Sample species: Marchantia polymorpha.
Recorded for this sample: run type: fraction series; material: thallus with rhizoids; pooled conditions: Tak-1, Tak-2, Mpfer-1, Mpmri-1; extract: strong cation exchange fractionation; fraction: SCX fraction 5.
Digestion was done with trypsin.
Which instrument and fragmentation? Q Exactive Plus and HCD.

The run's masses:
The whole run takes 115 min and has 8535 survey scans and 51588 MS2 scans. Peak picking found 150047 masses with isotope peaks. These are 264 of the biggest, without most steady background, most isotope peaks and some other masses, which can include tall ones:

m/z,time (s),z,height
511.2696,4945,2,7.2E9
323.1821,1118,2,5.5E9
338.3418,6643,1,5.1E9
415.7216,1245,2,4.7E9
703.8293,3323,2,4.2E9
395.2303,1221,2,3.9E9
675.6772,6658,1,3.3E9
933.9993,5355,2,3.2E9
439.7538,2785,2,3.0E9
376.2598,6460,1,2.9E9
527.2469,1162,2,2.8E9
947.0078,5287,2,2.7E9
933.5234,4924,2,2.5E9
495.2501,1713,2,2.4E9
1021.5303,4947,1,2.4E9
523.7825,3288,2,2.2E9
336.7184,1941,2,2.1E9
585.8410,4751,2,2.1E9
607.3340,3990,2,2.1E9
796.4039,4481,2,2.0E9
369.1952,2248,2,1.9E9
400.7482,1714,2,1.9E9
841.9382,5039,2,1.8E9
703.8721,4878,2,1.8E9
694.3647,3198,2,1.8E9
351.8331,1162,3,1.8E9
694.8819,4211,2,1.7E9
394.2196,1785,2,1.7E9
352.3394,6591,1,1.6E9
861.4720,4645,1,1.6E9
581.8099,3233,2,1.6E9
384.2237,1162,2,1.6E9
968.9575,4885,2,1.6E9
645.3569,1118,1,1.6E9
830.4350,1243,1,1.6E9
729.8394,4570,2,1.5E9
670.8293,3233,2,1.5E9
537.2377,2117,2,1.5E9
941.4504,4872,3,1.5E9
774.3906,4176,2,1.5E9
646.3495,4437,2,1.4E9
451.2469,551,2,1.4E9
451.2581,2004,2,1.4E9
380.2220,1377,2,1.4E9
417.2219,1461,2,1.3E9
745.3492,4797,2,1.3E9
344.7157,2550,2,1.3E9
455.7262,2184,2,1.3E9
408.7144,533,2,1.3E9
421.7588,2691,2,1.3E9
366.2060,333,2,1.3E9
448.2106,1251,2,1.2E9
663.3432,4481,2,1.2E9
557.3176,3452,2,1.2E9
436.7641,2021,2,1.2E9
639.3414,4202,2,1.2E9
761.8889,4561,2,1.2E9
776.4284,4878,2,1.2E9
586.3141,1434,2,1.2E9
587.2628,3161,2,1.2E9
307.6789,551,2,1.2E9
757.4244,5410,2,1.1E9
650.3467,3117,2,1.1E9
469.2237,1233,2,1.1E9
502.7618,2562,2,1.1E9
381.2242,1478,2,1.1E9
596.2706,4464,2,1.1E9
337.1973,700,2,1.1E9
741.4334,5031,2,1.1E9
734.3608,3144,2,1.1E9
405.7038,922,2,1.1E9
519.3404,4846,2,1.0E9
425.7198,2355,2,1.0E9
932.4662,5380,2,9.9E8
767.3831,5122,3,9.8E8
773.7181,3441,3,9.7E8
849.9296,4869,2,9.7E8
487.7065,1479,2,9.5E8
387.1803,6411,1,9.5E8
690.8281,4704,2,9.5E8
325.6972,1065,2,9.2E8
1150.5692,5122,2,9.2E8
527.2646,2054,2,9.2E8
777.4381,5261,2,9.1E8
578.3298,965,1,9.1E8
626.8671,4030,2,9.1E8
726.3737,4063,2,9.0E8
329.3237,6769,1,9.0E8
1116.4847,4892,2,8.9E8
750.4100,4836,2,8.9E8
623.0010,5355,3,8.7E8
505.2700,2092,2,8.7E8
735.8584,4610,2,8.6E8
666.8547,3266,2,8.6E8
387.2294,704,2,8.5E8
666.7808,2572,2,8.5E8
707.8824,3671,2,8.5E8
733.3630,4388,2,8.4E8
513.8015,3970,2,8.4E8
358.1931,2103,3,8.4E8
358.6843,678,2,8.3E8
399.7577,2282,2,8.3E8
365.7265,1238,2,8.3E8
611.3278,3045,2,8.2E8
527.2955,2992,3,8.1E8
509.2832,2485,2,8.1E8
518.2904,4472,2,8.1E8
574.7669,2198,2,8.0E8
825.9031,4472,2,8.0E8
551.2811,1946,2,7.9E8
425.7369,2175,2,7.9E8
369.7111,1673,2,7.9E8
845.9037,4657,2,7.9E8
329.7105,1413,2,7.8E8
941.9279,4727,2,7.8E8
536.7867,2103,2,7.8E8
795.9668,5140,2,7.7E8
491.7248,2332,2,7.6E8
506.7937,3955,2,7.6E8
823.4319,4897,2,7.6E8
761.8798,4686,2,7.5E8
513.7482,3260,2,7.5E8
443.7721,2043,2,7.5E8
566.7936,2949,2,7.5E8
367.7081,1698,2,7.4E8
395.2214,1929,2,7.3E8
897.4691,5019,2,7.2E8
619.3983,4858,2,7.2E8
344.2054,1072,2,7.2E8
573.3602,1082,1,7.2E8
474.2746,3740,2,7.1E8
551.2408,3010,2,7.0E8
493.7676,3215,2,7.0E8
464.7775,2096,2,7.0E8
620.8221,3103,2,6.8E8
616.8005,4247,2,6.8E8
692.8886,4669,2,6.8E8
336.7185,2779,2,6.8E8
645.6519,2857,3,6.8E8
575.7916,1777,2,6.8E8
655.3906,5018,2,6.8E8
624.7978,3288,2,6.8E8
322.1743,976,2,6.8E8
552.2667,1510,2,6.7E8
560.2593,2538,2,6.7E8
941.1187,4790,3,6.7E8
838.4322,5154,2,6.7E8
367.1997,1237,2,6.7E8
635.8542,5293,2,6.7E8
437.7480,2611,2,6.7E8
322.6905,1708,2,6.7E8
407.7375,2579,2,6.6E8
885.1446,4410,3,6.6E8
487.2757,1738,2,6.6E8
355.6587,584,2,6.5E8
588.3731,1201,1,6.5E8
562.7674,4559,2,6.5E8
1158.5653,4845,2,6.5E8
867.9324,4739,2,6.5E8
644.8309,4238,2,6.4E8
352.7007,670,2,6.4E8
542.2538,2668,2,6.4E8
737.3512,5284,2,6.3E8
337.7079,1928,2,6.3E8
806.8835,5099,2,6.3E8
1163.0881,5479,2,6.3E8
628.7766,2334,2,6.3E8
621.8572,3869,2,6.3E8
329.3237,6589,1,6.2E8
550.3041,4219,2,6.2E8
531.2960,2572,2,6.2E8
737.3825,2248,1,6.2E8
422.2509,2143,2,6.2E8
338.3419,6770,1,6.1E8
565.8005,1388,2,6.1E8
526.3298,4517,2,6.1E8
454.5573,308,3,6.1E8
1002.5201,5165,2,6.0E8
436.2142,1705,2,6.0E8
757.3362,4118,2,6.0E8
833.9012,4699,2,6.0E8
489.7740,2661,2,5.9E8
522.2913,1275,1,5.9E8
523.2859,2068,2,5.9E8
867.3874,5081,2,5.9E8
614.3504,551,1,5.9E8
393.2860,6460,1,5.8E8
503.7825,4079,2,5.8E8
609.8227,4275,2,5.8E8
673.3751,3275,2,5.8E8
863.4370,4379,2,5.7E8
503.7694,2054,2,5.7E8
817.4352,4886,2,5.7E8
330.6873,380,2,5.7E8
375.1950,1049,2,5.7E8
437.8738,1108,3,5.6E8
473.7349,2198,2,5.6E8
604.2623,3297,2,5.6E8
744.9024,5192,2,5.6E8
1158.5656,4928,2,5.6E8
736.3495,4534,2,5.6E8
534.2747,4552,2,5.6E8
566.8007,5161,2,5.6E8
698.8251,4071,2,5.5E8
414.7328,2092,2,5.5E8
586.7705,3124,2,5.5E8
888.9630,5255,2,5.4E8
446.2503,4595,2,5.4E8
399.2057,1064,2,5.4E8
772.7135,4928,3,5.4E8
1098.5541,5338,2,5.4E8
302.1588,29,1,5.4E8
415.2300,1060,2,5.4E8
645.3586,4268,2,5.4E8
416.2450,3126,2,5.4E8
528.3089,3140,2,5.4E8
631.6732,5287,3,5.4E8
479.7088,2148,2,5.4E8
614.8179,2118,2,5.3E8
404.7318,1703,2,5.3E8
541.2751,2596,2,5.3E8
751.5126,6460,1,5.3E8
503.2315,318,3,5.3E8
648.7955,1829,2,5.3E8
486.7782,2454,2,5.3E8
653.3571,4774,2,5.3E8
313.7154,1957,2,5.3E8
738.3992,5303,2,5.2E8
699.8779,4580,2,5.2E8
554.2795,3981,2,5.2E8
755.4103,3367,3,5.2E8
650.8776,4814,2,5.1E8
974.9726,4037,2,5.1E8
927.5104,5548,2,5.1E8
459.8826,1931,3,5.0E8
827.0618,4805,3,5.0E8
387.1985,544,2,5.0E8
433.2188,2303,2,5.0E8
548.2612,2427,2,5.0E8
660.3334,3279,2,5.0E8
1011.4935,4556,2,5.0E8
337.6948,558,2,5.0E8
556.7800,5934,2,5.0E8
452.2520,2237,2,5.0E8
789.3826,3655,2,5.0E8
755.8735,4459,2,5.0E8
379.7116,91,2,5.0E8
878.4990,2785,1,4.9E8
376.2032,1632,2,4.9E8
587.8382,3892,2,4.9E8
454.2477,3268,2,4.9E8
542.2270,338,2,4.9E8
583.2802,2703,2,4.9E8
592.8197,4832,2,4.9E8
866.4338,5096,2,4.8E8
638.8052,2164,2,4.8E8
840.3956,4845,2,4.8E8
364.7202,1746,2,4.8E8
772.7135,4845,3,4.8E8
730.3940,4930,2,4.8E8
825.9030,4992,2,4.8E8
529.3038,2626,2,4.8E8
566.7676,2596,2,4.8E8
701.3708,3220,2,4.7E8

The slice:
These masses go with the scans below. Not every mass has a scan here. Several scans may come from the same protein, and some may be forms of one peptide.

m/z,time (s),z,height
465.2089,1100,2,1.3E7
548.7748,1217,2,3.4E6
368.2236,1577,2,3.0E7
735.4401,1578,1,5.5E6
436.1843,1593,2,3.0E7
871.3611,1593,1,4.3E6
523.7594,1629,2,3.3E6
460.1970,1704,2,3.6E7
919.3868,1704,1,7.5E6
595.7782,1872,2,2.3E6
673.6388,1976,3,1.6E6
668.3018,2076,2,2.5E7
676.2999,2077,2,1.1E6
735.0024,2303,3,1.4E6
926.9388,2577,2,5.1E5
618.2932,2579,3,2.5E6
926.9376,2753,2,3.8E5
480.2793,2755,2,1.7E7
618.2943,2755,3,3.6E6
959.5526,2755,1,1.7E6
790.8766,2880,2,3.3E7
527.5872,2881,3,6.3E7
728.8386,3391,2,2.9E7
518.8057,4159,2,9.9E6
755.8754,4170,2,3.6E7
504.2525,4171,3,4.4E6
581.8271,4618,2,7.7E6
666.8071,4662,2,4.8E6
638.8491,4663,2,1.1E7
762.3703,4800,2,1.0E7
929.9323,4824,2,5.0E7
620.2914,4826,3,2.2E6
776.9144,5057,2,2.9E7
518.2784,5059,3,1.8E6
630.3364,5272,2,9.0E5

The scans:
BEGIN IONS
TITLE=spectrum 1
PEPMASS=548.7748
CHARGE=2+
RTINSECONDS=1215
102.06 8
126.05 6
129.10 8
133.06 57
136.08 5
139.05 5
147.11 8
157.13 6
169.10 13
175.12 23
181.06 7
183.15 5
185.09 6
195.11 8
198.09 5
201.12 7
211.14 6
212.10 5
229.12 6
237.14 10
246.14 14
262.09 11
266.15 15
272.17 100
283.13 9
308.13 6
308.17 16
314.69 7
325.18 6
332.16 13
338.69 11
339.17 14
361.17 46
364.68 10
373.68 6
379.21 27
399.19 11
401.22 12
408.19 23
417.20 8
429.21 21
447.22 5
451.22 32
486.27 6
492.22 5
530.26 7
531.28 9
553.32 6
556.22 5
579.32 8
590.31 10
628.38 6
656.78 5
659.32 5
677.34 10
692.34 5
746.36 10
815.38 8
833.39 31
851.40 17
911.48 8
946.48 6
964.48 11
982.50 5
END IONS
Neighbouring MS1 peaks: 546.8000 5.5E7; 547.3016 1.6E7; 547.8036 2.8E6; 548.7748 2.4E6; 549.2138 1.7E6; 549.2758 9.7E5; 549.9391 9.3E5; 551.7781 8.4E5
Peaks accounted for: 133.06 y1 | 833.39 b10-H2O | 379.21 b4 | 851.40 b10 | 308.17 b3 | 339.17 b8++ | 246.14 y2 | 964.48 b11 | 746.36 b9-H2O | 677.34 b8 | 590.31 b7 | 237.14 b2 | 417.20 b10-H2O++ | 229.12 y2-NH3 | 946.48 b11-H2O | 373.68 b9-H2O++ | 212.10 int(PGG)
Top hit: VHAAPGGSSSLN, 99%
From: Protein SPIRAL1-like 1 (Mp_4g11160, A0AAF6B8Q2)

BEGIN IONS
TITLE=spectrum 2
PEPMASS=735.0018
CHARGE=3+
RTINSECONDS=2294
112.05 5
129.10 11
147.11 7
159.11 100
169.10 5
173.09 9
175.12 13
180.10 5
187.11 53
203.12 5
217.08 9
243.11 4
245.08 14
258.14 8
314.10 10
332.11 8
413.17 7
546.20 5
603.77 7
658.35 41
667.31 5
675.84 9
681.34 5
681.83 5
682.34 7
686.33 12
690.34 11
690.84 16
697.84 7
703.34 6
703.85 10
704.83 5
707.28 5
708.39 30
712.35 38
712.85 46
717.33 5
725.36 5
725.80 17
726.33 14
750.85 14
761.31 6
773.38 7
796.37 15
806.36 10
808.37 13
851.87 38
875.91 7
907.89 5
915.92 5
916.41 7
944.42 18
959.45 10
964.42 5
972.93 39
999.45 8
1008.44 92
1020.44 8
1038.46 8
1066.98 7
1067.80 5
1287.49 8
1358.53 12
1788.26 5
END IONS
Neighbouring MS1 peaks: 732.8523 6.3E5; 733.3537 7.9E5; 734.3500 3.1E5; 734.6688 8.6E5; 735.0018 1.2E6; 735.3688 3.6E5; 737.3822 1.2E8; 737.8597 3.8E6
Peaks accounted for: 159.11 a2 | 1008.44 y19++ | 187.11 b2 | 658.35 y6 | 972.93 y18++ | 851.87 y15++ | 944.42 y17++ | 750.85 y13++ | 245.08 int(DE) | 175.12 y1 | 808.37 y14++ | 686.33 y12++ | 314.10 int(SDE-H2O) | 217.08 int(ES) | 258.14 b3 | 332.11 int(SDE) | 773.38 y7 | 964.42 y18-NH3++ | 915.92 y16++ | 169.10 b2-H2O | 243.11 int(GGQ)
Top hit: SVAGGQSDESREPEDGPSLER picked at isotope +1, 99%
From: Zinc finger PHD-type domain-containing protein (AXG93_154s2150, A0A176VIH2)

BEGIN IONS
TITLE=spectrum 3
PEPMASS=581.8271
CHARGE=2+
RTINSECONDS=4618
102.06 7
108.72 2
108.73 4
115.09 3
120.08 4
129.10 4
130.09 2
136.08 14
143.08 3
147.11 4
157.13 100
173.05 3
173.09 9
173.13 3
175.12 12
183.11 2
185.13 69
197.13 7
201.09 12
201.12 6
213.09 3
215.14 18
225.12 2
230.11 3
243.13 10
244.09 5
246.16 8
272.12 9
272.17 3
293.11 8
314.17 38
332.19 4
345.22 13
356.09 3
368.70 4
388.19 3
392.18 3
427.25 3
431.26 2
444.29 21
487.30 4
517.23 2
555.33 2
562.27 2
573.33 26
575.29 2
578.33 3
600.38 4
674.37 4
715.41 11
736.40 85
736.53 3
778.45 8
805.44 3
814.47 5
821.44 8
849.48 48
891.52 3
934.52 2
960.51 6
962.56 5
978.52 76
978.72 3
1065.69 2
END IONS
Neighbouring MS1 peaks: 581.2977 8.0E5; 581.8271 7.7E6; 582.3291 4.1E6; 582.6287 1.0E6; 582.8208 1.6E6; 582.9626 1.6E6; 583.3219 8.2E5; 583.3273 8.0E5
Peaks accounted for: 157.13 a2 | 736.40 y6 | 978.52 y8 | 185.13 b2 | 849.48 y7 | 314.17 b3 | 573.33 y5 | 444.29 y4 | 215.14 int(IE-CO) | 136.08 imm Y | 345.22 y3 | 175.12 y1 | 243.13 int(IE) | 293.11 int(YE) | 246.16 y2 | 102.06 imm E | 960.51 y8-H2O | 368.70 y6++ | 392.18 int(YEV) | 427.25 b4 | 555.33 y5-H2O | 225.12 int(IE-H2O)
Top hit: AIEIYEVVAR, 99%
From: Uncharacterized protein (Mp_3g14330, A0AAF6B0P7)

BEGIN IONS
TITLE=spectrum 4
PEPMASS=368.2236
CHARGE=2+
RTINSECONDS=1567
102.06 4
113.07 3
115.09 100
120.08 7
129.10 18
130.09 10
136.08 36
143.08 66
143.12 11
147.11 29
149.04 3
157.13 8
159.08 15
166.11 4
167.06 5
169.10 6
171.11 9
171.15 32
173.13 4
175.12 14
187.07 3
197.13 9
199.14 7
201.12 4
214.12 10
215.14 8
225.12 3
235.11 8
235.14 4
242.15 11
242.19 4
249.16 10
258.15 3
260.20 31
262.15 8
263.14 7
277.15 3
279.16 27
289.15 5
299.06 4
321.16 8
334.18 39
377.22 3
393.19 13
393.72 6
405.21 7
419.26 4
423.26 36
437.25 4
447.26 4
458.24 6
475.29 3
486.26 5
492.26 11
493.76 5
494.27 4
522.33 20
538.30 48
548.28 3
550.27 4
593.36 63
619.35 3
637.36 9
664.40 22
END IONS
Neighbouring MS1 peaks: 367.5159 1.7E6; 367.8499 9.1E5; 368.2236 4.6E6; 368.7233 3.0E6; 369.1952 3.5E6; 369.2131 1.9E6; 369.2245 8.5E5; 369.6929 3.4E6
Peaks accounted for: 115.09 a2 | 143.08 b2 | 593.36 y5 | 334.18 int(AVY) | 423.26 y3 | 136.08 imm Y | 260.20 y2 | 147.11 y1 | 664.40 y6 | 522.33 y4 | 129.10 y1-H2O | 143.12 int(AV-CO) | 242.15 int(AAV) | 130.09 y1-NH3 | 214.12 b3 | 249.16 int(YI-CO) | 171.11 int(AV) | 263.14 int(VY) | 405.21 int(AAVY) | 458.24 b5-H2O | 242.19 y2-H2O | 447.26 int(AVYI) | 235.14 int(VY-CO) | 277.15 int(YI)
Top hit: AAAVYIK, 99%
From: Uncharacterized protein (Mp_3g14330, A0AAF6B0P7)

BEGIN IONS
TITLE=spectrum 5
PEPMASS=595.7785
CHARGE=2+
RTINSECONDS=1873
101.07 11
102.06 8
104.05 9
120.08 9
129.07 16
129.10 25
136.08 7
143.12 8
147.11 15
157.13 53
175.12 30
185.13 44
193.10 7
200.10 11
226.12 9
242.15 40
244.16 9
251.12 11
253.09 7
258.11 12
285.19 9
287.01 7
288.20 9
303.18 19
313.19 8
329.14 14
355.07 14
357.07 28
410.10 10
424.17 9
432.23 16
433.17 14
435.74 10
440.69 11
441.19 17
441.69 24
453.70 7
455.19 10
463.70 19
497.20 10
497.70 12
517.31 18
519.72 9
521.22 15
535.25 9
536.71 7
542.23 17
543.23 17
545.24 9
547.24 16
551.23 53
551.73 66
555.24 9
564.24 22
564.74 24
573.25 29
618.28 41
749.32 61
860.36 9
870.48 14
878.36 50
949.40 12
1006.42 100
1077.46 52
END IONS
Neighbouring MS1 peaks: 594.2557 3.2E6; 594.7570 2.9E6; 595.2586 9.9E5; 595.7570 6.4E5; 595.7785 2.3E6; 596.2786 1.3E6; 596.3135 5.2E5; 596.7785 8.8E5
Peaks accounted for: 1006.42 y9 | 749.32 y6 | 157.13 a2 | 1077.46 y10 | 878.36 y7 | 185.13 b2 | 618.28 y5 | 242.15 b3 | 175.12 y1 | 303.18 y2 | 129.07 int(AG) | 547.24 y4 | 329.14 int(AGAE) | 258.11 int(EQ) | 949.40 y8 | 200.10 int(AGA) | 101.07 imm Q | 860.36 y7-H2O | 285.19 a4 | 104.05 imm M | 313.19 b4 | 102.06 imm E
Top hit: IAGAEMADEQR, 99%
From: TOG domain-containing protein (Mp_1g21520, A0AAF6ASQ6)

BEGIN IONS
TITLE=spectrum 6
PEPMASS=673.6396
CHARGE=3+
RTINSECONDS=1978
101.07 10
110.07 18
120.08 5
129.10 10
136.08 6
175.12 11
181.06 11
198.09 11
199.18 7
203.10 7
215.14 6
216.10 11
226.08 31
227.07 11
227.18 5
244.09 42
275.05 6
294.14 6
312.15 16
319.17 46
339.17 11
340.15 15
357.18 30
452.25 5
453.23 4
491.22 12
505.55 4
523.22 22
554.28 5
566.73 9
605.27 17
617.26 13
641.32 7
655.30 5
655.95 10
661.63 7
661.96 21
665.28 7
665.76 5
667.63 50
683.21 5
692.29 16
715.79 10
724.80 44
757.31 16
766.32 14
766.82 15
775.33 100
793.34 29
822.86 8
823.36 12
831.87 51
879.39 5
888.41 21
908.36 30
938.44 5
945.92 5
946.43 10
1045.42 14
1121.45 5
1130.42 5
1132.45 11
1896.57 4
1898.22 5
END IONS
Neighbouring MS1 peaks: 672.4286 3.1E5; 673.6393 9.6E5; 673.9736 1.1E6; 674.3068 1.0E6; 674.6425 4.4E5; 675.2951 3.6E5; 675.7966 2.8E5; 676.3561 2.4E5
Peaks accounted for: 775.33 y15++ | 831.87 y16++ | 667.63 prec-H2O+++ | 319.17 y3 | 724.80 y14++ | 244.09 b2 | 226.08 b2-H2O | 357.18 b3 | 908.36 y9 | 793.34 y8 | 523.22 y10++ | 888.41 y17++ | 110.07 imm H | 605.27 y6 | 692.29 y7 | 340.15 b3-NH3 | 766.82 y15-NH3++ | 766.32 y15-H2O++ | 1045.42 y10 | 617.26 y12++ | 823.36 y16-NH3++ | 491.22 y5 | 1132.45 y11 | 227.07 b2-NH3 | 175.12 y1 | 216.10 a2 | 339.17 b3-H2O | 715.79 y14-H2O++ | 101.07 a1 | 946.43 y18++ isotope | 566.73 y11++ | 822.86 y16-H2O++ | 203.10 int(TT) | 665.28 y13-H2O++ | 199.18 int(IL-CO) | 215.14 int(LT) | 554.28 b5-NH3 | 665.76 y13-NH3++ | 227.18 int(IL) | 655.30 b12-H2O++ | 945.92 y18++ | 452.25 b4-H2O | 453.23 b4-NH3
Top hit: QDILTTNTSHDTSNGDSGR, 99%
From: Rab-GAP TBC domain-containing protein (AXG93_1054s1580, A0A176WPY1)

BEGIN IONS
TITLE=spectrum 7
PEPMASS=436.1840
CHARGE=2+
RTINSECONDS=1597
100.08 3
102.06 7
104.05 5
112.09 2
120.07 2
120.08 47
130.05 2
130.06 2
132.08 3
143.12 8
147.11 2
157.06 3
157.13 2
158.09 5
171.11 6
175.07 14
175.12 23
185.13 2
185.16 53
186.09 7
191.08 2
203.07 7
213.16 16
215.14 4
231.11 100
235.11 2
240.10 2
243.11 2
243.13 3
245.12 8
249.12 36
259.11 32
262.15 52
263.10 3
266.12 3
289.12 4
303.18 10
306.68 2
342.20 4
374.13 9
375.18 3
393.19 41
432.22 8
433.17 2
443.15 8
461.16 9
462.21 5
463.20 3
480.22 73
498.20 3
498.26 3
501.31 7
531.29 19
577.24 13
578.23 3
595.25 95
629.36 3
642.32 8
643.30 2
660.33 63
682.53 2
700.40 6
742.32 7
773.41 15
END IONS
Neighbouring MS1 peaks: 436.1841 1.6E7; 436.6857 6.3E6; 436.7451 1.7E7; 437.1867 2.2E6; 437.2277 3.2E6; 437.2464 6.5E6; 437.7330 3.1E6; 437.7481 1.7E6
Peaks accounted for: 595.25 y5 | 480.22 y4 | 262.15 y2 | 120.08 imm F | 393.19 y3 | 249.12 a2 | 259.11 b2-H2O | 175.12 y1 | 175.07 int(DS-CO) | 577.24 y5-H2O | 374.13 b3-H2O | 461.16 b4-H2O | 245.12 y2-NH3 | 203.07 int(DS) | 102.06 a1 | 742.32 y6 | 462.21 y4-H2O | 158.09 y1-NH3 | 104.05 imm M | 289.12 y5-H2O++ | 263.10 int(FD) | 463.20 y4-NH3 | 375.18 y3-H2O | 235.11 int(FD-CO) | 112.09 imm R-NH3
Top hit: EFDSMSR, 99%
From: Uncharacterized protein (Mp_3g14330, A0AAF6B0P7)
Probably mixed in: VLEVEQR, charge 2, m/z 436.75; its peaks: 213.16 b2 | 303.18 y2 | 342.20 b3 | 432.22 y3 | 531.29 y4 | 660.33 y5 | 773.41 y6

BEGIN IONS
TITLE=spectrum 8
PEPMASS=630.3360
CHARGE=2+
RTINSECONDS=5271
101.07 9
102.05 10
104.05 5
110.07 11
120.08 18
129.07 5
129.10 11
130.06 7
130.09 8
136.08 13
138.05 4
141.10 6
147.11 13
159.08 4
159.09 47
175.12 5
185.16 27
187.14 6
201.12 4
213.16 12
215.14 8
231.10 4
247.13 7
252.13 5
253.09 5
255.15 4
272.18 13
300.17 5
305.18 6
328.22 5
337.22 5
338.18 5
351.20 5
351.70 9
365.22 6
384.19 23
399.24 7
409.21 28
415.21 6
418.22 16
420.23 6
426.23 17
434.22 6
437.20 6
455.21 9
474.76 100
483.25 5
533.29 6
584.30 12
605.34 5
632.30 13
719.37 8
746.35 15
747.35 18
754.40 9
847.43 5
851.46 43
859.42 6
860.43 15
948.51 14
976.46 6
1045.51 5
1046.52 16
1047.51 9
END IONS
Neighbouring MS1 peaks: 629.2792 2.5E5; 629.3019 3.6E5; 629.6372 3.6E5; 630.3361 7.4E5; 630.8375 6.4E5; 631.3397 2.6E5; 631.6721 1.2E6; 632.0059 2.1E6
Peaks accounted for: 474.76 y9++ | 851.46 y8 | 409.21 b4 | 384.19 y3 | 426.23 y8++ | 948.51 y9 | 584.30 y5 | 110.07 imm H | 101.07 imm Q | 754.40 y7 | 247.13 y2 | 365.22 int(LPPG) | 252.13 int(PPG) | 483.25 y4 | 605.34 int(PGLTVH) | 338.18 int(TVH)
Top hit: [-17.0265]-QSLPPGLTVHDL, 99%
From: 60S ribosomal protein L38 (Mp_7g14520, A0AAF6BZK6)

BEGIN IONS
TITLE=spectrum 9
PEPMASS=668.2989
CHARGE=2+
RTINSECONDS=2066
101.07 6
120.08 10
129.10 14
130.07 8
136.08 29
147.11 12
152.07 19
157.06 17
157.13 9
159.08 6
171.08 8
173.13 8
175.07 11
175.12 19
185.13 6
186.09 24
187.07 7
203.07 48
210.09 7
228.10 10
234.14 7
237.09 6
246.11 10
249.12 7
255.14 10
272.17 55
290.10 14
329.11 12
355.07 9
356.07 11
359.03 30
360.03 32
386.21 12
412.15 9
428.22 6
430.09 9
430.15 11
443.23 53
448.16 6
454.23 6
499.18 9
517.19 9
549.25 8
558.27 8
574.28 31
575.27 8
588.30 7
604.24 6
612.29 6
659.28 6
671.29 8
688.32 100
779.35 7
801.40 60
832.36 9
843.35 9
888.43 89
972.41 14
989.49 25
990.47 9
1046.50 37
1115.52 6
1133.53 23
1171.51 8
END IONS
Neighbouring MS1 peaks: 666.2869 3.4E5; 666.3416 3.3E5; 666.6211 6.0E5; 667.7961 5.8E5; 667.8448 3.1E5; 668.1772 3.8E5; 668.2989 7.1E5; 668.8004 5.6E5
Peaks accounted for: 688.32 y6 | 888.43 y8 | 801.40 y7 | 272.17 y2 | 443.23 y4 | 203.07 b2 | 1046.50 y10 | 574.28 y5 | 989.49 y9 | 1133.53 y11 | 175.12 y1 | 290.10 b3 | 386.21 y3 | 329.11 b4-H2O | 430.15 b5-H2O | 175.07 a2 | 246.11 int(SGT) | 228.10 int(SGT-H2O) | 255.14 y2-NH3 | 517.19 b6-H2O | 558.27 y11-H2O++ | 671.29 y6-NH3 | 159.08 int(GT) | 1115.52 y11-H2O | 448.16 b5
Top hit: SDSGTSLNMGNPR, 99%
From: Protein SPIRAL1-like 1 (Mp_4g11160, A0AAF6B8Q2)

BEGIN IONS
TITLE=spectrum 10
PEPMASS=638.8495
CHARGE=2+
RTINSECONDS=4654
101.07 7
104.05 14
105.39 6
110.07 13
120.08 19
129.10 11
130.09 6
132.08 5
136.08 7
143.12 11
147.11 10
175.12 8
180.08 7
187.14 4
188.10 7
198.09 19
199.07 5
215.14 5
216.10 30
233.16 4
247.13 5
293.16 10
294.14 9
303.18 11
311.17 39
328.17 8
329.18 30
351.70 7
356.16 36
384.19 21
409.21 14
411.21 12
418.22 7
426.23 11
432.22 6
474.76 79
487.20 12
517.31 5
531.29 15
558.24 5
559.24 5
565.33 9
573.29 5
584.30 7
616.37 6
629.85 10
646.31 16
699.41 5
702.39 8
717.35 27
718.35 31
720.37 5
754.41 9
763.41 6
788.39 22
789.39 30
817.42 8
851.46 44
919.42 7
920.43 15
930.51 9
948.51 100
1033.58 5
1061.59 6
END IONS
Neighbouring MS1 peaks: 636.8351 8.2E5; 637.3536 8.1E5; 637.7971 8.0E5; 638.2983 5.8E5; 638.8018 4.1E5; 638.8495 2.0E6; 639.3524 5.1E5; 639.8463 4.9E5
Relative to scan 8, the neutral mass is about 17.03 Da heavier. The peaks in common include scan 8's y2, y3, y5, y7, y8, y9 and y9++. Shifted by that mass: scan 8's b4 to 426.23.
Peaks accounted for: 948.51 y9 | 474.76 y9++ | 851.46 y8 | 311.17 b3-H2O | 329.18 b3 | 216.10 b2 | 384.19 y3 | 198.09 b2-H2O | 110.07 imm H | 426.23 b4 | 629.85 prec-H2O++ | 754.41 y7 | 565.33 int(PPGLTV) | 930.51 y9-H2O | 584.30 y5 | 101.07 a1 | 188.10 a2 | 1061.59 y10 | 247.13 y2 | 573.29 b11++ | 215.14 int(LT) | 199.07 b2-NH3 | 187.14 int(LT-CO)
Top hit: QSLPPGLTVHDL, 99%
From: 60S ribosomal protein L38 (Mp_7g14520, A0AAF6BZK6)

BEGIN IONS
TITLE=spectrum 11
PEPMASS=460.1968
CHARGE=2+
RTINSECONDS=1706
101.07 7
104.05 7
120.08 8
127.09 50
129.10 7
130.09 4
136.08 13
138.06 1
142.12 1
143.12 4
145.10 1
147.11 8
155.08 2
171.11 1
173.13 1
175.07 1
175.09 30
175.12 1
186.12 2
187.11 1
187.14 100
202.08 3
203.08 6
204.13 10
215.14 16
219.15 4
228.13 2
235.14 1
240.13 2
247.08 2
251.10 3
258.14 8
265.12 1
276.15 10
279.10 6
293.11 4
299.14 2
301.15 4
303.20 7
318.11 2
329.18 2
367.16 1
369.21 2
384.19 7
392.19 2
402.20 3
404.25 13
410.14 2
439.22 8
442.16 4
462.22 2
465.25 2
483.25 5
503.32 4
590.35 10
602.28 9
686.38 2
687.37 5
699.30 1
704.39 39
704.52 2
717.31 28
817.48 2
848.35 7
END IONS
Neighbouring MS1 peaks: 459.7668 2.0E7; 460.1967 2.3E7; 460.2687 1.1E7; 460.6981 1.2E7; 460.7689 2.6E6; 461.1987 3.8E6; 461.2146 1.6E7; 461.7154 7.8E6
Peaks accounted for: 175.09 a2 | 717.31 y5 | 136.08 imm Y | 276.15 y2 | 602.28 y4 | 258.14 y2-H2O | 439.22 y3 | 147.11 y1 | 104.05 imm M | 848.35 y6 | 129.10 y1-H2O | 203.08 b2 | 442.16 int(DYY) | 130.09 y1-NH3 | 410.14 int(MDY) | 318.11 b3 | 699.30 y5-H2O
Top hit: AMDYYEK, 99%
From: Uncharacterized protein (Mp_3g14330, A0AAF6B0P7)
Probably mixed in: TLNSVTVGK, charge 2, m/z 459.77; its peaks: 204.13 y2 | 215.14 b2 | 303.20 y3 | 329.18 b3 | 404.25 y4 | 503.32 y5 | 590.35 y6 | 704.39 y7 | 817.48 y8

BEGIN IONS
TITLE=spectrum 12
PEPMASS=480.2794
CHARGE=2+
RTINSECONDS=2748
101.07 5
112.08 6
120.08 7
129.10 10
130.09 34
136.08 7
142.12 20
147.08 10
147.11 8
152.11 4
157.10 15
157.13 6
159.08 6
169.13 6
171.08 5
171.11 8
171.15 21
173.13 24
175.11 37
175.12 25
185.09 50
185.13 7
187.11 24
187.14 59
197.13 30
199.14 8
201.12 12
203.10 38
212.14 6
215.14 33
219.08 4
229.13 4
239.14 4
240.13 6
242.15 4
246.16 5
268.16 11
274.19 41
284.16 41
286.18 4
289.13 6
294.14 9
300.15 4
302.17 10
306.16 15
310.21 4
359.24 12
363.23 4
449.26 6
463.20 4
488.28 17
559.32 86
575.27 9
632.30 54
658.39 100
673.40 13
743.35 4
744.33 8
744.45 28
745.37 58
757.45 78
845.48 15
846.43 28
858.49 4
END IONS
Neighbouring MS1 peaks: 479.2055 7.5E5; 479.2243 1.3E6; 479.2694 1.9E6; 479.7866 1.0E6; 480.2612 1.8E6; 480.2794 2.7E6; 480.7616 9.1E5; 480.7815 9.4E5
Peaks accounted for: 658.39 y6 | 559.32 y5 | 757.45 y7 | 185.09 b2-H2O | 284.16 b3-H2O | 203.10 b2 | 175.11 a2 | 175.12 y1 | 173.13 int(TV-CO) | 171.15 int(VV-CO) | 488.28 y4 | 359.24 y3 | 201.12 int(TV) | 302.17 b3 | 199.14 int(VV) | 171.11 int(VA) | 185.13 int(IA) | 157.13 int(IA-CO) | 246.16 y2 | 858.49 y8 | 229.13 y2-NH3 | 300.15 int(VAE)
Top hit: TTVVAEIAR, 99%
From: indole-3-glycerol-phosphate synthase (AXG93_4625s1110, A0A176VV28)

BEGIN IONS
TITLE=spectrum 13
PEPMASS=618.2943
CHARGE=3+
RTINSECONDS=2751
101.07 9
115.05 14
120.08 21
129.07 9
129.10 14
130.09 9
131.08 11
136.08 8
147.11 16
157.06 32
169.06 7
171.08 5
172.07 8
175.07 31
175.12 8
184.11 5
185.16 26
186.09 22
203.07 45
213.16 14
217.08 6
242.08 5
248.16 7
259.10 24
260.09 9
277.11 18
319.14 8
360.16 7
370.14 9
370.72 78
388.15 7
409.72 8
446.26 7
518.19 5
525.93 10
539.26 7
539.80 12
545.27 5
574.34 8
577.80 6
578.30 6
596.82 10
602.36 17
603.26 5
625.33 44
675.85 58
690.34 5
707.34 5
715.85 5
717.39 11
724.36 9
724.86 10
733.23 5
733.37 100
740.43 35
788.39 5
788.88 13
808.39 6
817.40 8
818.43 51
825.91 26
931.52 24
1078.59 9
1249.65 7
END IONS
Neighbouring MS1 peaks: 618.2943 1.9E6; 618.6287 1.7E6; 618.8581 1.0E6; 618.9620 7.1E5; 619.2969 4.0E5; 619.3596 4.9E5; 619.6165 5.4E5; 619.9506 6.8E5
Peaks accounted for: 733.37 y13++ | 675.85 y12++ | 818.43 y7 | 203.07 b2 | 625.33 y11++ | 175.07 a2 | 825.91 y15++ | 931.52 y8 | 186.09 int(GQ) | 120.08 imm F | 602.36 y5 | 147.11 y1 | 129.10 y1-H2O | 788.88 y14-NH3++ | 539.80 y9++ | 717.39 y6 | 724.86 y13-NH3++ | 596.82 y10++ | 724.36 y13-H2O++ | 370.14 b4-H2O | 1078.59 y9 | 130.09 y1-NH3 | 101.07 imm Q | 260.09 b3 | 319.14 int(GNF) | 172.07 int(GN) | 817.40 y15-NH3++ | 409.72 y7++ | 248.16 y2 | 1249.65 y11 | 446.26 y4 | 388.15 b4 | 217.08 int(N[+0.9840]T) | 242.08 b3-H2O | 788.39 y14-H2O++
Top hit: SDGQN[+0.9840]TGNFITDRPTTK, 99%
From: Protein SPIRAL1-like 1 (Mp_4g11160, A0AAF6B8Q2)

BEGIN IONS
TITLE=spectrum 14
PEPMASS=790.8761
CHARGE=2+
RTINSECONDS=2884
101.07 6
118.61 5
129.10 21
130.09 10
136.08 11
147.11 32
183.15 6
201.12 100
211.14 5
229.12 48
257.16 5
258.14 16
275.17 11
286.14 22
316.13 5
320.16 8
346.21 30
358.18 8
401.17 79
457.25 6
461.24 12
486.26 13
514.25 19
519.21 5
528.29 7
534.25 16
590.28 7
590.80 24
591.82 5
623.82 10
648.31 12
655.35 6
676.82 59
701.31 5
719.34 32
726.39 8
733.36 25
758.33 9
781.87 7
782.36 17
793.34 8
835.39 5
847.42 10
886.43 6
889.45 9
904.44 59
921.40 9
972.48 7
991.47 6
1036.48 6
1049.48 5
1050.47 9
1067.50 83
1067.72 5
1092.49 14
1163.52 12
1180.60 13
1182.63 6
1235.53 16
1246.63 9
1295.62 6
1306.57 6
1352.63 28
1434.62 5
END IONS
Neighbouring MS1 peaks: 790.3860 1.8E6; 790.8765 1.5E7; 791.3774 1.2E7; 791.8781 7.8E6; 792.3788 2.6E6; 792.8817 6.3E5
Peaks accounted for: 201.12 a2 | 1067.50 y9 | 401.17 b4 | 676.82 y12++ | 904.44 y8 | 229.12 b2 | 147.11 y1 | 346.21 y3 | 1352.63 y12 | 733.36 y13++ | 590.80 y10++ | 286.14 b3 | 129.10 y1-H2O | 514.25 b5 | 782.36 prec-NH3++ | 1235.53 b11 | 534.25 y9++ | 258.14 a3 | 486.26 a5 | 648.31 y11++ | 461.24 y4 | 275.17 y2 | 136.08 imm Y | 847.42 y7 | 130.09 y1-NH3 | 1050.47 y9-NH3 | 781.87 prec-H2O++ | 590.28 y5 | 101.07 imm Q | 886.43 y8-H2O | 1306.57 b12 | 991.47 b9 | 1049.48 y9-H2O | 257.16 y2-H2O | 701.31 y6-H2O | 1434.62 b13
Top hit: DIGDIYGKEEDAQK, 99%
From: Uncharacterized protein (Mp_3g14330, A0AAF6B0P7)

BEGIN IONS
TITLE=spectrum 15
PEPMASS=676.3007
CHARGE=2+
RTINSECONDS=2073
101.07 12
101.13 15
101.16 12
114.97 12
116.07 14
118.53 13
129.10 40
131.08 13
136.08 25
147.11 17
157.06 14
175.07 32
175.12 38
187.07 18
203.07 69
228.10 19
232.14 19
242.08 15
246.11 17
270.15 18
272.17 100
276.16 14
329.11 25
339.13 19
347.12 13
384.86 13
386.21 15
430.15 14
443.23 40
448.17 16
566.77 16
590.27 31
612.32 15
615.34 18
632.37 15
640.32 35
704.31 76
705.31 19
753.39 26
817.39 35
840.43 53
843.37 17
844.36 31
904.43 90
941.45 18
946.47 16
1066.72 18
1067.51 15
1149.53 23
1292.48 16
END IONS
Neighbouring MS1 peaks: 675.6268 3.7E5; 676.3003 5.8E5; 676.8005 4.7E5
Compared with scan 9, this peptide measures about 16.00 Da heavier. The peaks in common include scan 9's b2, b5, y1, y2, y3 and y4. Shifted by that mass: that scan's y5 to 590.27, y6 to 704.31, y7 to 817.39, y8 to 904.43, y11 to 1149.53.
Peaks accounted for: 272.17 y2 | 904.43 y8 | 704.31 y6 | 203.07 b2 | 840.43 y8-CH4SO | 443.23 y4 | 175.12 y1 | 817.39 y7 | 175.07 a2 | 590.27 y5 | 753.39 y7-CH4SO | 329.11 b4-H2O | 1149.53 y11 | 228.10 int(SGT-H2O) | 246.11 int(SGT) | 448.17 b5 | 386.21 y3 | 430.15 b5-H2O | 347.12 b4
Top hit: SDSGTSLNM[+15.9949]GNPR, 99%
From: Protein SPIRAL1-like 1 (Mp_4g11160, A0AAF6B8Q2)

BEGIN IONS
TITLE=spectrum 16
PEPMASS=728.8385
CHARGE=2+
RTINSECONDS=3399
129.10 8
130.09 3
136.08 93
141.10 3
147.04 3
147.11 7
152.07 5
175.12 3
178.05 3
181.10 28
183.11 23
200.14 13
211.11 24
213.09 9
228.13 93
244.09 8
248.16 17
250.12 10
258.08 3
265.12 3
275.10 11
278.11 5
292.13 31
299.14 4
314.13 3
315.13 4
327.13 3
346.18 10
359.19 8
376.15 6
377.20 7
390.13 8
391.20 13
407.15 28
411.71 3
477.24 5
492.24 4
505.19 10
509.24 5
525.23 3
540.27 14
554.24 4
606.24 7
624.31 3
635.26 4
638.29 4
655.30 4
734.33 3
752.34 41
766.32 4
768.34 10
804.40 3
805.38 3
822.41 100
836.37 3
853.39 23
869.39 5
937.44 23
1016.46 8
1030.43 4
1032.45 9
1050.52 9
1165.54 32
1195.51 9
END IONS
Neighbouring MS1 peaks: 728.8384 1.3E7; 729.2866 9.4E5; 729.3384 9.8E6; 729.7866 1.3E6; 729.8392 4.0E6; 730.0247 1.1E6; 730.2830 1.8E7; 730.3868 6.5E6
Peaks accounted for: 822.41 y7 | 136.08 imm Y | 1165.54 y10 | 292.13 b2 | 407.15 b3 | 937.44 y8 | 275.10 b2-NH3 | 346.18 int(PTF) | 1050.52 y9 | 213.09 int(DP) | 390.13 b3-NH3 | 244.09 int(QD) | 477.24 y4 | 635.26 b5 | 314.13 int(DPT) | 805.38 y7-NH3 | 624.31 y5 | 804.40 y7-H2O | 175.12 y1 | 411.71 y7++
Top hit: YQDLDPTFSNTR, 99%
From: Uncharacterized protein (Mp_3g14330, A0AAF6B0P7)

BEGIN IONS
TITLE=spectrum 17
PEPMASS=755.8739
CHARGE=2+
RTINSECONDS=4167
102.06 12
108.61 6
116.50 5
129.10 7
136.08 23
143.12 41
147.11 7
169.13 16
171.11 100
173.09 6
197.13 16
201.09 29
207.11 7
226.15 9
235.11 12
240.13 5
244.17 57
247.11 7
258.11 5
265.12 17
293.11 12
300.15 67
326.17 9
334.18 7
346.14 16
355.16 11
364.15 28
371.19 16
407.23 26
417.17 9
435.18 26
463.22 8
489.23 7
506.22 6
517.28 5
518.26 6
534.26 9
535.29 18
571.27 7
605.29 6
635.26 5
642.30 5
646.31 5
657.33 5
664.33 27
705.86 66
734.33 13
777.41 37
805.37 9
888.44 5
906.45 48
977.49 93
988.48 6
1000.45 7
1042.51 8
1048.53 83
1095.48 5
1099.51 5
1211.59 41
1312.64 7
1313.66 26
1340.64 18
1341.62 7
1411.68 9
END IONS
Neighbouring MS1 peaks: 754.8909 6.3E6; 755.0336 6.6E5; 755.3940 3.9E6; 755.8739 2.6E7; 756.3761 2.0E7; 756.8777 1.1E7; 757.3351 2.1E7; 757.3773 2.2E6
Peaks accounted for: 171.11 b2 | 977.49 y8 | 1048.53 y9 | 300.15 b3 | 244.17 y2 | 906.45 y7 | 1211.59 y10 | 143.12 a2 | 777.41 y6 | 201.09 int(AE) | 364.15 int(AEY) | 664.33 y5 | 407.23 y3 | 136.08 imm Y | 1340.64 y11 | 535.29 y4 | 265.12 int(EY-CO) | 346.14 int(AEY-H2O) | 371.19 int(LEQ) | 734.33 b7 | 293.11 int(EY) | 102.06 imm E | 235.11 int(YA) | 534.26 b5 | 1411.68 y12 | 226.15 y2-H2O | 463.22 b4 | 129.10 y1-H2O | 147.11 y1 | 207.11 int(YA-CO) | 518.26 y4-NH3 | 173.09 int(AE-CO) | 605.29 b6 | 258.11 int(EQ) | 517.28 y4-H2O | 888.44 y7-H2O | 646.31 y5-H2O
Top hit: VAEYAAELEQYPK, 99%
From: Uncharacterized protein (Mp_3g14330, A0AAF6B0P7)

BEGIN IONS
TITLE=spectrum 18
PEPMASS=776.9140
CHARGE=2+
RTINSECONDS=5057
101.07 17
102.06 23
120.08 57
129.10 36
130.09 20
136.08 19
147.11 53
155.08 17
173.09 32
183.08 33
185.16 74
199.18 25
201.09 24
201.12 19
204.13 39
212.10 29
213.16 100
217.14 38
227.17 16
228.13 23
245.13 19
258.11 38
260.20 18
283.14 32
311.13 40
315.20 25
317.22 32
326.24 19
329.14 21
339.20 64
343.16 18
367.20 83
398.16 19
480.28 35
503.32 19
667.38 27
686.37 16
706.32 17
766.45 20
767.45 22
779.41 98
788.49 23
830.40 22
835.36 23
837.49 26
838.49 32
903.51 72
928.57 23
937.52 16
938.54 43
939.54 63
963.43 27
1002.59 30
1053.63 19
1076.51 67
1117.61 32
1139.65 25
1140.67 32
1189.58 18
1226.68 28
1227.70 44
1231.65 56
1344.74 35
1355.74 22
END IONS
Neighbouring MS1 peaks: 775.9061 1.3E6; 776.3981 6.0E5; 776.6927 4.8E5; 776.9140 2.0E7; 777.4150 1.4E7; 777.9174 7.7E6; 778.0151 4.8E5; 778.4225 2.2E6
Peaks accounted for: 147.11 y1 | 311.13 b4-H2O | 204.13 y2 | 258.11 b3 | 129.10 y1-H2O | 183.08 b2-H2O | 173.09 a2 | 317.22 y3 | 201.09 b2 | 102.06 a1 | 329.14 b4 | 130.09 y1-NH3 | 398.16 b5-H2O | 503.32 y5 | 136.08 imm Y
Top hit: EAGASSLTAVYSVLGK, 99%
From: indole-3-glycerol-phosphate synthase (AXG93_4625s1110, A0A176VV28)

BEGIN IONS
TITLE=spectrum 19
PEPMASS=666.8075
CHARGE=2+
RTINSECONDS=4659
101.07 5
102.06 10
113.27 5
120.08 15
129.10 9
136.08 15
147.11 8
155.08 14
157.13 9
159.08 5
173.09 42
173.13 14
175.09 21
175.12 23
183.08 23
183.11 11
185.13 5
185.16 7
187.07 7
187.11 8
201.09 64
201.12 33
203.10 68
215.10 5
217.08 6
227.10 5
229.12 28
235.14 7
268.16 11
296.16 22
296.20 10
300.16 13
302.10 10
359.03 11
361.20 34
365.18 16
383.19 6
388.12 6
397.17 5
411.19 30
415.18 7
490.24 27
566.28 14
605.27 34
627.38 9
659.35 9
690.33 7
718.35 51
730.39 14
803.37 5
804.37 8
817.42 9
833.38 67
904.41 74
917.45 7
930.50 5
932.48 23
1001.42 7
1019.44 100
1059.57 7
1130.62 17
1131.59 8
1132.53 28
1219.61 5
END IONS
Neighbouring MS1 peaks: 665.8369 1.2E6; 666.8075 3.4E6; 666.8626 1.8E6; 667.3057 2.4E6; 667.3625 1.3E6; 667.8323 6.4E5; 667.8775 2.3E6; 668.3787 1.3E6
Peaks accounted for: 1019.44 y8 | 904.41 y7 | 833.38 y6 | 201.09 b2 | 718.35 y5 | 173.09 a2 | 361.20 y2 | 605.27 y4 | 201.12 int(LD-CO) | 411.19 b4-H2O | 1132.53 y9 | 229.12 int(LD) | 490.24 y3 | 175.12 y1 | 183.08 b2-H2O | 296.16 b3-H2O | 300.16 int(ALD) | 102.06 a1 | 302.10 int(DAD) | 157.13 int(AL-CO) | 187.07 int(DA) | 415.18 int(LDAD) | 1001.42 y8-H2O | 159.08 int(DA-CO) | 185.13 int(AL)
Top hit: EALDADLDEWR, 99%
From: Chromatin target of PRMT1 protein C-terminal domain-containing protein (AXG93_319s1080, A0A176W5R1)

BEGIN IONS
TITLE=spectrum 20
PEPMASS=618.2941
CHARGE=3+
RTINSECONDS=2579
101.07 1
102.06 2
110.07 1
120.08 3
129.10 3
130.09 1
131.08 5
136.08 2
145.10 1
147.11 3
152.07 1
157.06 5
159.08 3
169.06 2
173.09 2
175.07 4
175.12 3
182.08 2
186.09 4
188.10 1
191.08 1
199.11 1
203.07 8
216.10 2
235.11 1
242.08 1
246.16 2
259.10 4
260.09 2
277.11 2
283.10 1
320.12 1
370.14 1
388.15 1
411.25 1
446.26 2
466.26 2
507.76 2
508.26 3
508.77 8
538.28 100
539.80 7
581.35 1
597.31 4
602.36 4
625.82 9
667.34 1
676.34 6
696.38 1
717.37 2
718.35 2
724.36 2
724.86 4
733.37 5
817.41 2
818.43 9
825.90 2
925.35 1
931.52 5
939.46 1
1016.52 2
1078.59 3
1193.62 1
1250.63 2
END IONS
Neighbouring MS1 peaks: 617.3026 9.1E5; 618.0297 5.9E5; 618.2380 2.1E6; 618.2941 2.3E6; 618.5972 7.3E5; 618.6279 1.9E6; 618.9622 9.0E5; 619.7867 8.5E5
Same precursor as scan 13, but 3 min earlier. A modification may sit on another residue here, which would move the fragments between the two sites. Shared peaks include that scan's y4, y5, y7, y8, y9, y9++, y13++ and y15++.
Peaks accounted for: 818.43 y7 | 625.82 y11++ | 203.07 b2 | 539.80 y9++ | 676.34 y12++ | 931.52 y8 | 733.37 y13++ | 175.07 a2 | 724.86 y13-NH3++ | 602.36 y5 | 597.31 y10++ | 147.11 y1 | 120.08 imm F | 1078.59 y9 | 129.10 y1-H2O | 825.90 y15++ | 724.36 y13-H2O++ | 466.26 y8++ | 1250.63 y11 | 260.09 b3 | 446.26 y4 | 667.34 y12-H2O++ | 130.09 y1-NH3 | 370.14 b4-H2O | 1193.62 y10 | 242.08 b3-H2O | 320.12 int(GN[+0.9840]F) | 388.15 b4 | 101.07 imm Q
Top hit: SDGQNTGN[+0.9840]FITDRPTTK, 99%
From: Protein SPIRAL1-like 1 (Mp_4g11160, A0AAF6B8Q2)

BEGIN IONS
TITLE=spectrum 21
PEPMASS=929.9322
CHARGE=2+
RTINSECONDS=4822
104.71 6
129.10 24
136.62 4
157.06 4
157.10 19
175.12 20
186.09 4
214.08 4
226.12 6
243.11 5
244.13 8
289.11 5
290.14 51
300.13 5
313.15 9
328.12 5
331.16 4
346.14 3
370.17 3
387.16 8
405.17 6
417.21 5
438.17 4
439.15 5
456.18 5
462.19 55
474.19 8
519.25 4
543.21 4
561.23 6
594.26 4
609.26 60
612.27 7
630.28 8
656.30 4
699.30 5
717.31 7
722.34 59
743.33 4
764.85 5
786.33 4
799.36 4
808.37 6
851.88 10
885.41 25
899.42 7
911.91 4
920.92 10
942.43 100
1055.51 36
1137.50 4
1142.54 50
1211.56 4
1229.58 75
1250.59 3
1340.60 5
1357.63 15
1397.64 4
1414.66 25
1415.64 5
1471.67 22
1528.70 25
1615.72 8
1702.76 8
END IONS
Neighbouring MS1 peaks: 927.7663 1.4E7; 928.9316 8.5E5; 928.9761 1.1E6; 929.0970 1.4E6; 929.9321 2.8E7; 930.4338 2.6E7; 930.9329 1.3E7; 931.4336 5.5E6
Peaks accounted for: 942.43 y8 | 1229.58 y11 | 609.26 y5 | 722.34 y6 | 462.19 y4 | 290.14 y2 | 1142.54 y10 | 1055.51 y9 | 885.41 y7 | 1528.70 y15 | 1414.66 y13 | 129.10 a2 | 1471.67 y14 | 175.12 y1 | 157.10 b2 | 1357.63 y12 | 851.88 y17++ | 920.92 prec-H2O++ | 313.15 b4-H2O | 387.16 y3-H2O | 1702.76 y17 | 630.28 b8 | 244.13 b3 | 1615.72 y16 | 717.31 b9 | 899.42 b11-H2O | 612.27 b8-H2O | 405.17 y3 | 808.37 y16++ | 226.12 b3-H2O | 1340.60 y12-NH3 | 300.13 int(GGGQ) | 289.11 int(SSGG) | 764.85 y15++ | 699.30 b9-H2O | 243.11 int(GGQ) | 1211.56 y11-H2O | 799.36 y16-H2O++ | 786.33 b10-H2O | 186.09 int(GQ) | 519.25 y9-H2O++ | 1137.50 b13 | 331.16 b4 | 370.17 b5-H2O | 1250.59 b14
Top hit: GVSSGGGQSSLGYLFGDDR, 99%
From: Protein SPIRAL1-like 1 (Mp_4g11160, A0AAF6B8Q2)

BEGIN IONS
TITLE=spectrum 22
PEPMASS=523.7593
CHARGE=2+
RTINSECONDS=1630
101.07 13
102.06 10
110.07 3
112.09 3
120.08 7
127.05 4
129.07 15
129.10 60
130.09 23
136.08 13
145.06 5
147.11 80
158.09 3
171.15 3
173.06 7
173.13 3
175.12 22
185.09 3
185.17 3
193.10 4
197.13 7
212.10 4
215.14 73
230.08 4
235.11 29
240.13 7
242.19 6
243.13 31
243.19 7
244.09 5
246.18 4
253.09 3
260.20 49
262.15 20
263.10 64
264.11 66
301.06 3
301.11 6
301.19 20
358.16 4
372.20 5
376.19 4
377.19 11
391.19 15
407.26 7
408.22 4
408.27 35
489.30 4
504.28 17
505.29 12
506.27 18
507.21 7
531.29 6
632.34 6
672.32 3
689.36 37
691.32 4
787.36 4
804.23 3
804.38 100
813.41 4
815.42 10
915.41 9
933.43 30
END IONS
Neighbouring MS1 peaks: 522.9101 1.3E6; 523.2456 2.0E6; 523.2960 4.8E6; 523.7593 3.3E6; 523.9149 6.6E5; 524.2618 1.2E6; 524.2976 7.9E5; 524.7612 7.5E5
Peaks accounted for: 804.38 y7 | 215.14 a2 | 689.36 y6 | 243.13 b2 | 933.43 y8 | 175.12 y1 | 262.15 y2 | 504.28 y4 | 391.19 y3 | 101.07 imm Q | 102.06 imm E | 915.41 y8-H2O | 301.11 int(N[+0.9840]GQ) | 632.34 y5 | 358.16 b3 | 787.36 y7-NH3 | 112.09 imm R-NH3 | 672.32 y6-NH3 | 158.09 y1-NH3
Top hit: LEN[+0.9840]GQLESR, 99%
From: indole-3-glycerol-phosphate synthase (AXG93_4625s1110, A0A176VV28)

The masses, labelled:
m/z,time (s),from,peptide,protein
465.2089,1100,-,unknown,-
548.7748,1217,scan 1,VHAAPGGSSSLN,Protein SPIRAL1-like 1 (A0AAF6B8Q2)
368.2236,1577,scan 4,AAAVYIK,Uncharacterized protein (A0AAF6B0P7)
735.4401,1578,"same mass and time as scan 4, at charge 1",AAAVYIK,Uncharacterized protein (A0AAF6B0P7)
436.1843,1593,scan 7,EFDSMSR,Uncharacterized protein (A0AAF6B0P7)
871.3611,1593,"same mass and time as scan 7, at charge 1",EFDSMSR,Uncharacterized protein (A0AAF6B0P7)
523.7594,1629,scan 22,LEN[+0.9840]GQLESR,indole-3-glycerol-phosphate synthase (A0A176VV28)
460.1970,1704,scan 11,AMDYYEK,Uncharacterized protein (A0AAF6B0P7)
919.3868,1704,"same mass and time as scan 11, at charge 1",AMDYYEK,Uncharacterized protein (A0AAF6B0P7)
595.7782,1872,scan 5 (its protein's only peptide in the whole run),IAGAEMADEQR,TOG domain-containing protein (A0AAF6ASQ6) (rests on one peptide)
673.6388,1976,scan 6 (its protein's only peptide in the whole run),QDILTTNTSHDTSNGDSGR,Rab-GAP TBC domain-containing protein (A0A176WPY1) (rests on one peptide)
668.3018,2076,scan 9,SDSGTSLNMGNPR,Protein SPIRAL1-like 1 (A0AAF6B8Q2)
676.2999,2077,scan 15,SDSGTSLNM[+15.9949]GNPR,Protein SPIRAL1-like 1 (A0AAF6B8Q2)
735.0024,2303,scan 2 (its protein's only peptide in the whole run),SVAGGQSDESREPEDGPSLER picked at isotope +1,Zinc finger PHD-type domain-containing protein (A0A176VIH2) (rests on one peptide)
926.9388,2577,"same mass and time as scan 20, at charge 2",SDGQNTGN[+0.9840]FITDRPTTK,Protein SPIRAL1-like 1 (A0AAF6B8Q2)
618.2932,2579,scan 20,SDGQNTGN[+0.9840]FITDRPTTK,Protein SPIRAL1-like 1 (A0AAF6B8Q2)
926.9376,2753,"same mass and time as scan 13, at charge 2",SDGQN[+0.9840]TGNFITDRPTTK,Protein SPIRAL1-like 1 (A0AAF6B8Q2)
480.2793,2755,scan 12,TTVVAEIAR,indole-3-glycerol-phosphate synthase (A0A176VV28)
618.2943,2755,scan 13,SDGQN[+0.9840]TGNFITDRPTTK,Protein SPIRAL1-like 1 (A0AAF6B8Q2)
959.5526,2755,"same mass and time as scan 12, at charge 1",TTVVAEIAR,indole-3-glycerol-phosphate synthase (A0A176VV28)
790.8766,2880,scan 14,DIGDIYGKEEDAQK,Uncharacterized protein (A0AAF6B0P7)
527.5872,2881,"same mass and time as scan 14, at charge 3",DIGDIYGKEEDAQK,Uncharacterized protein (A0AAF6B0P7)
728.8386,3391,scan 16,YQDLDPTFSNTR,Uncharacterized protein (A0AAF6B0P7)
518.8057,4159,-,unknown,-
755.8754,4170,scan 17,VAEYAAELEQYPK,Uncharacterized protein (A0AAF6B0P7)
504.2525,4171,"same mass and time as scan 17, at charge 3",VAEYAAELEQYPK,Uncharacterized protein (A0AAF6B0P7)
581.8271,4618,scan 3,AIEIYEVVAR,Uncharacterized protein (A0AAF6B0P7)
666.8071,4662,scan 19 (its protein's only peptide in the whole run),EALDADLDEWR,Chromatin target of PRMT1 protein C-terminal domain-containing protein (A0A176W5R1) (rests on one peptide)
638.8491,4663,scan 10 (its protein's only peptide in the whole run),QSLPPGLTVHDL,60S ribosomal protein L38 (A0AAF6BZK6) (rests on one peptide)
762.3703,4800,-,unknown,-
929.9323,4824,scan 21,GVSSGGGQSSLGYLFGDDR,Protein SPIRAL1-like 1 (A0AAF6B8Q2)
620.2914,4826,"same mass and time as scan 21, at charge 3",GVSSGGGQSSLGYLFGDDR,Protein SPIRAL1-like 1 (A0AAF6B8Q2)
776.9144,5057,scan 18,EAGASSLTAVYSVLGK,indole-3-glycerol-phosphate synthase (A0A176VV28)
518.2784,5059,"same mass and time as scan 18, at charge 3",EAGASSLTAVYSVLGK,indole-3-glycerol-phosphate synthase (A0A176VV28)
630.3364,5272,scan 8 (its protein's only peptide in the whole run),[-17.0265]-QSLPPGLTVHDL,60S ribosomal protein L38 (A0AAF6BZK6) (rests on one peptide)

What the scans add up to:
- Scans 1, 9, 13, 15, 20 and 21: 4 peptides of Protein SPIRAL1-like 1 (Mp_4g11160, A0AAF6B8Q2). These scans cover residues 4-22, 74-86 and 97-125 of its 137 residues.
- Scans 3, 4, 7, 11, 14, 16 and 17: 7 peptides of Uncharacterized protein (Mp_3g14330, A0AAF6B0P7). These scans cover residues 52-58, 117-137, 158-180, 219-230 and 256-262 of its 289 residues.
- Scans 12, 18 and 22: 3 peptides of indole-3-glycerol-phosphate synthase (AXG93_4625s1110, A0A176VV28). These scans cover residues 72-80, 106-114 and 183-198 of its 324 residues.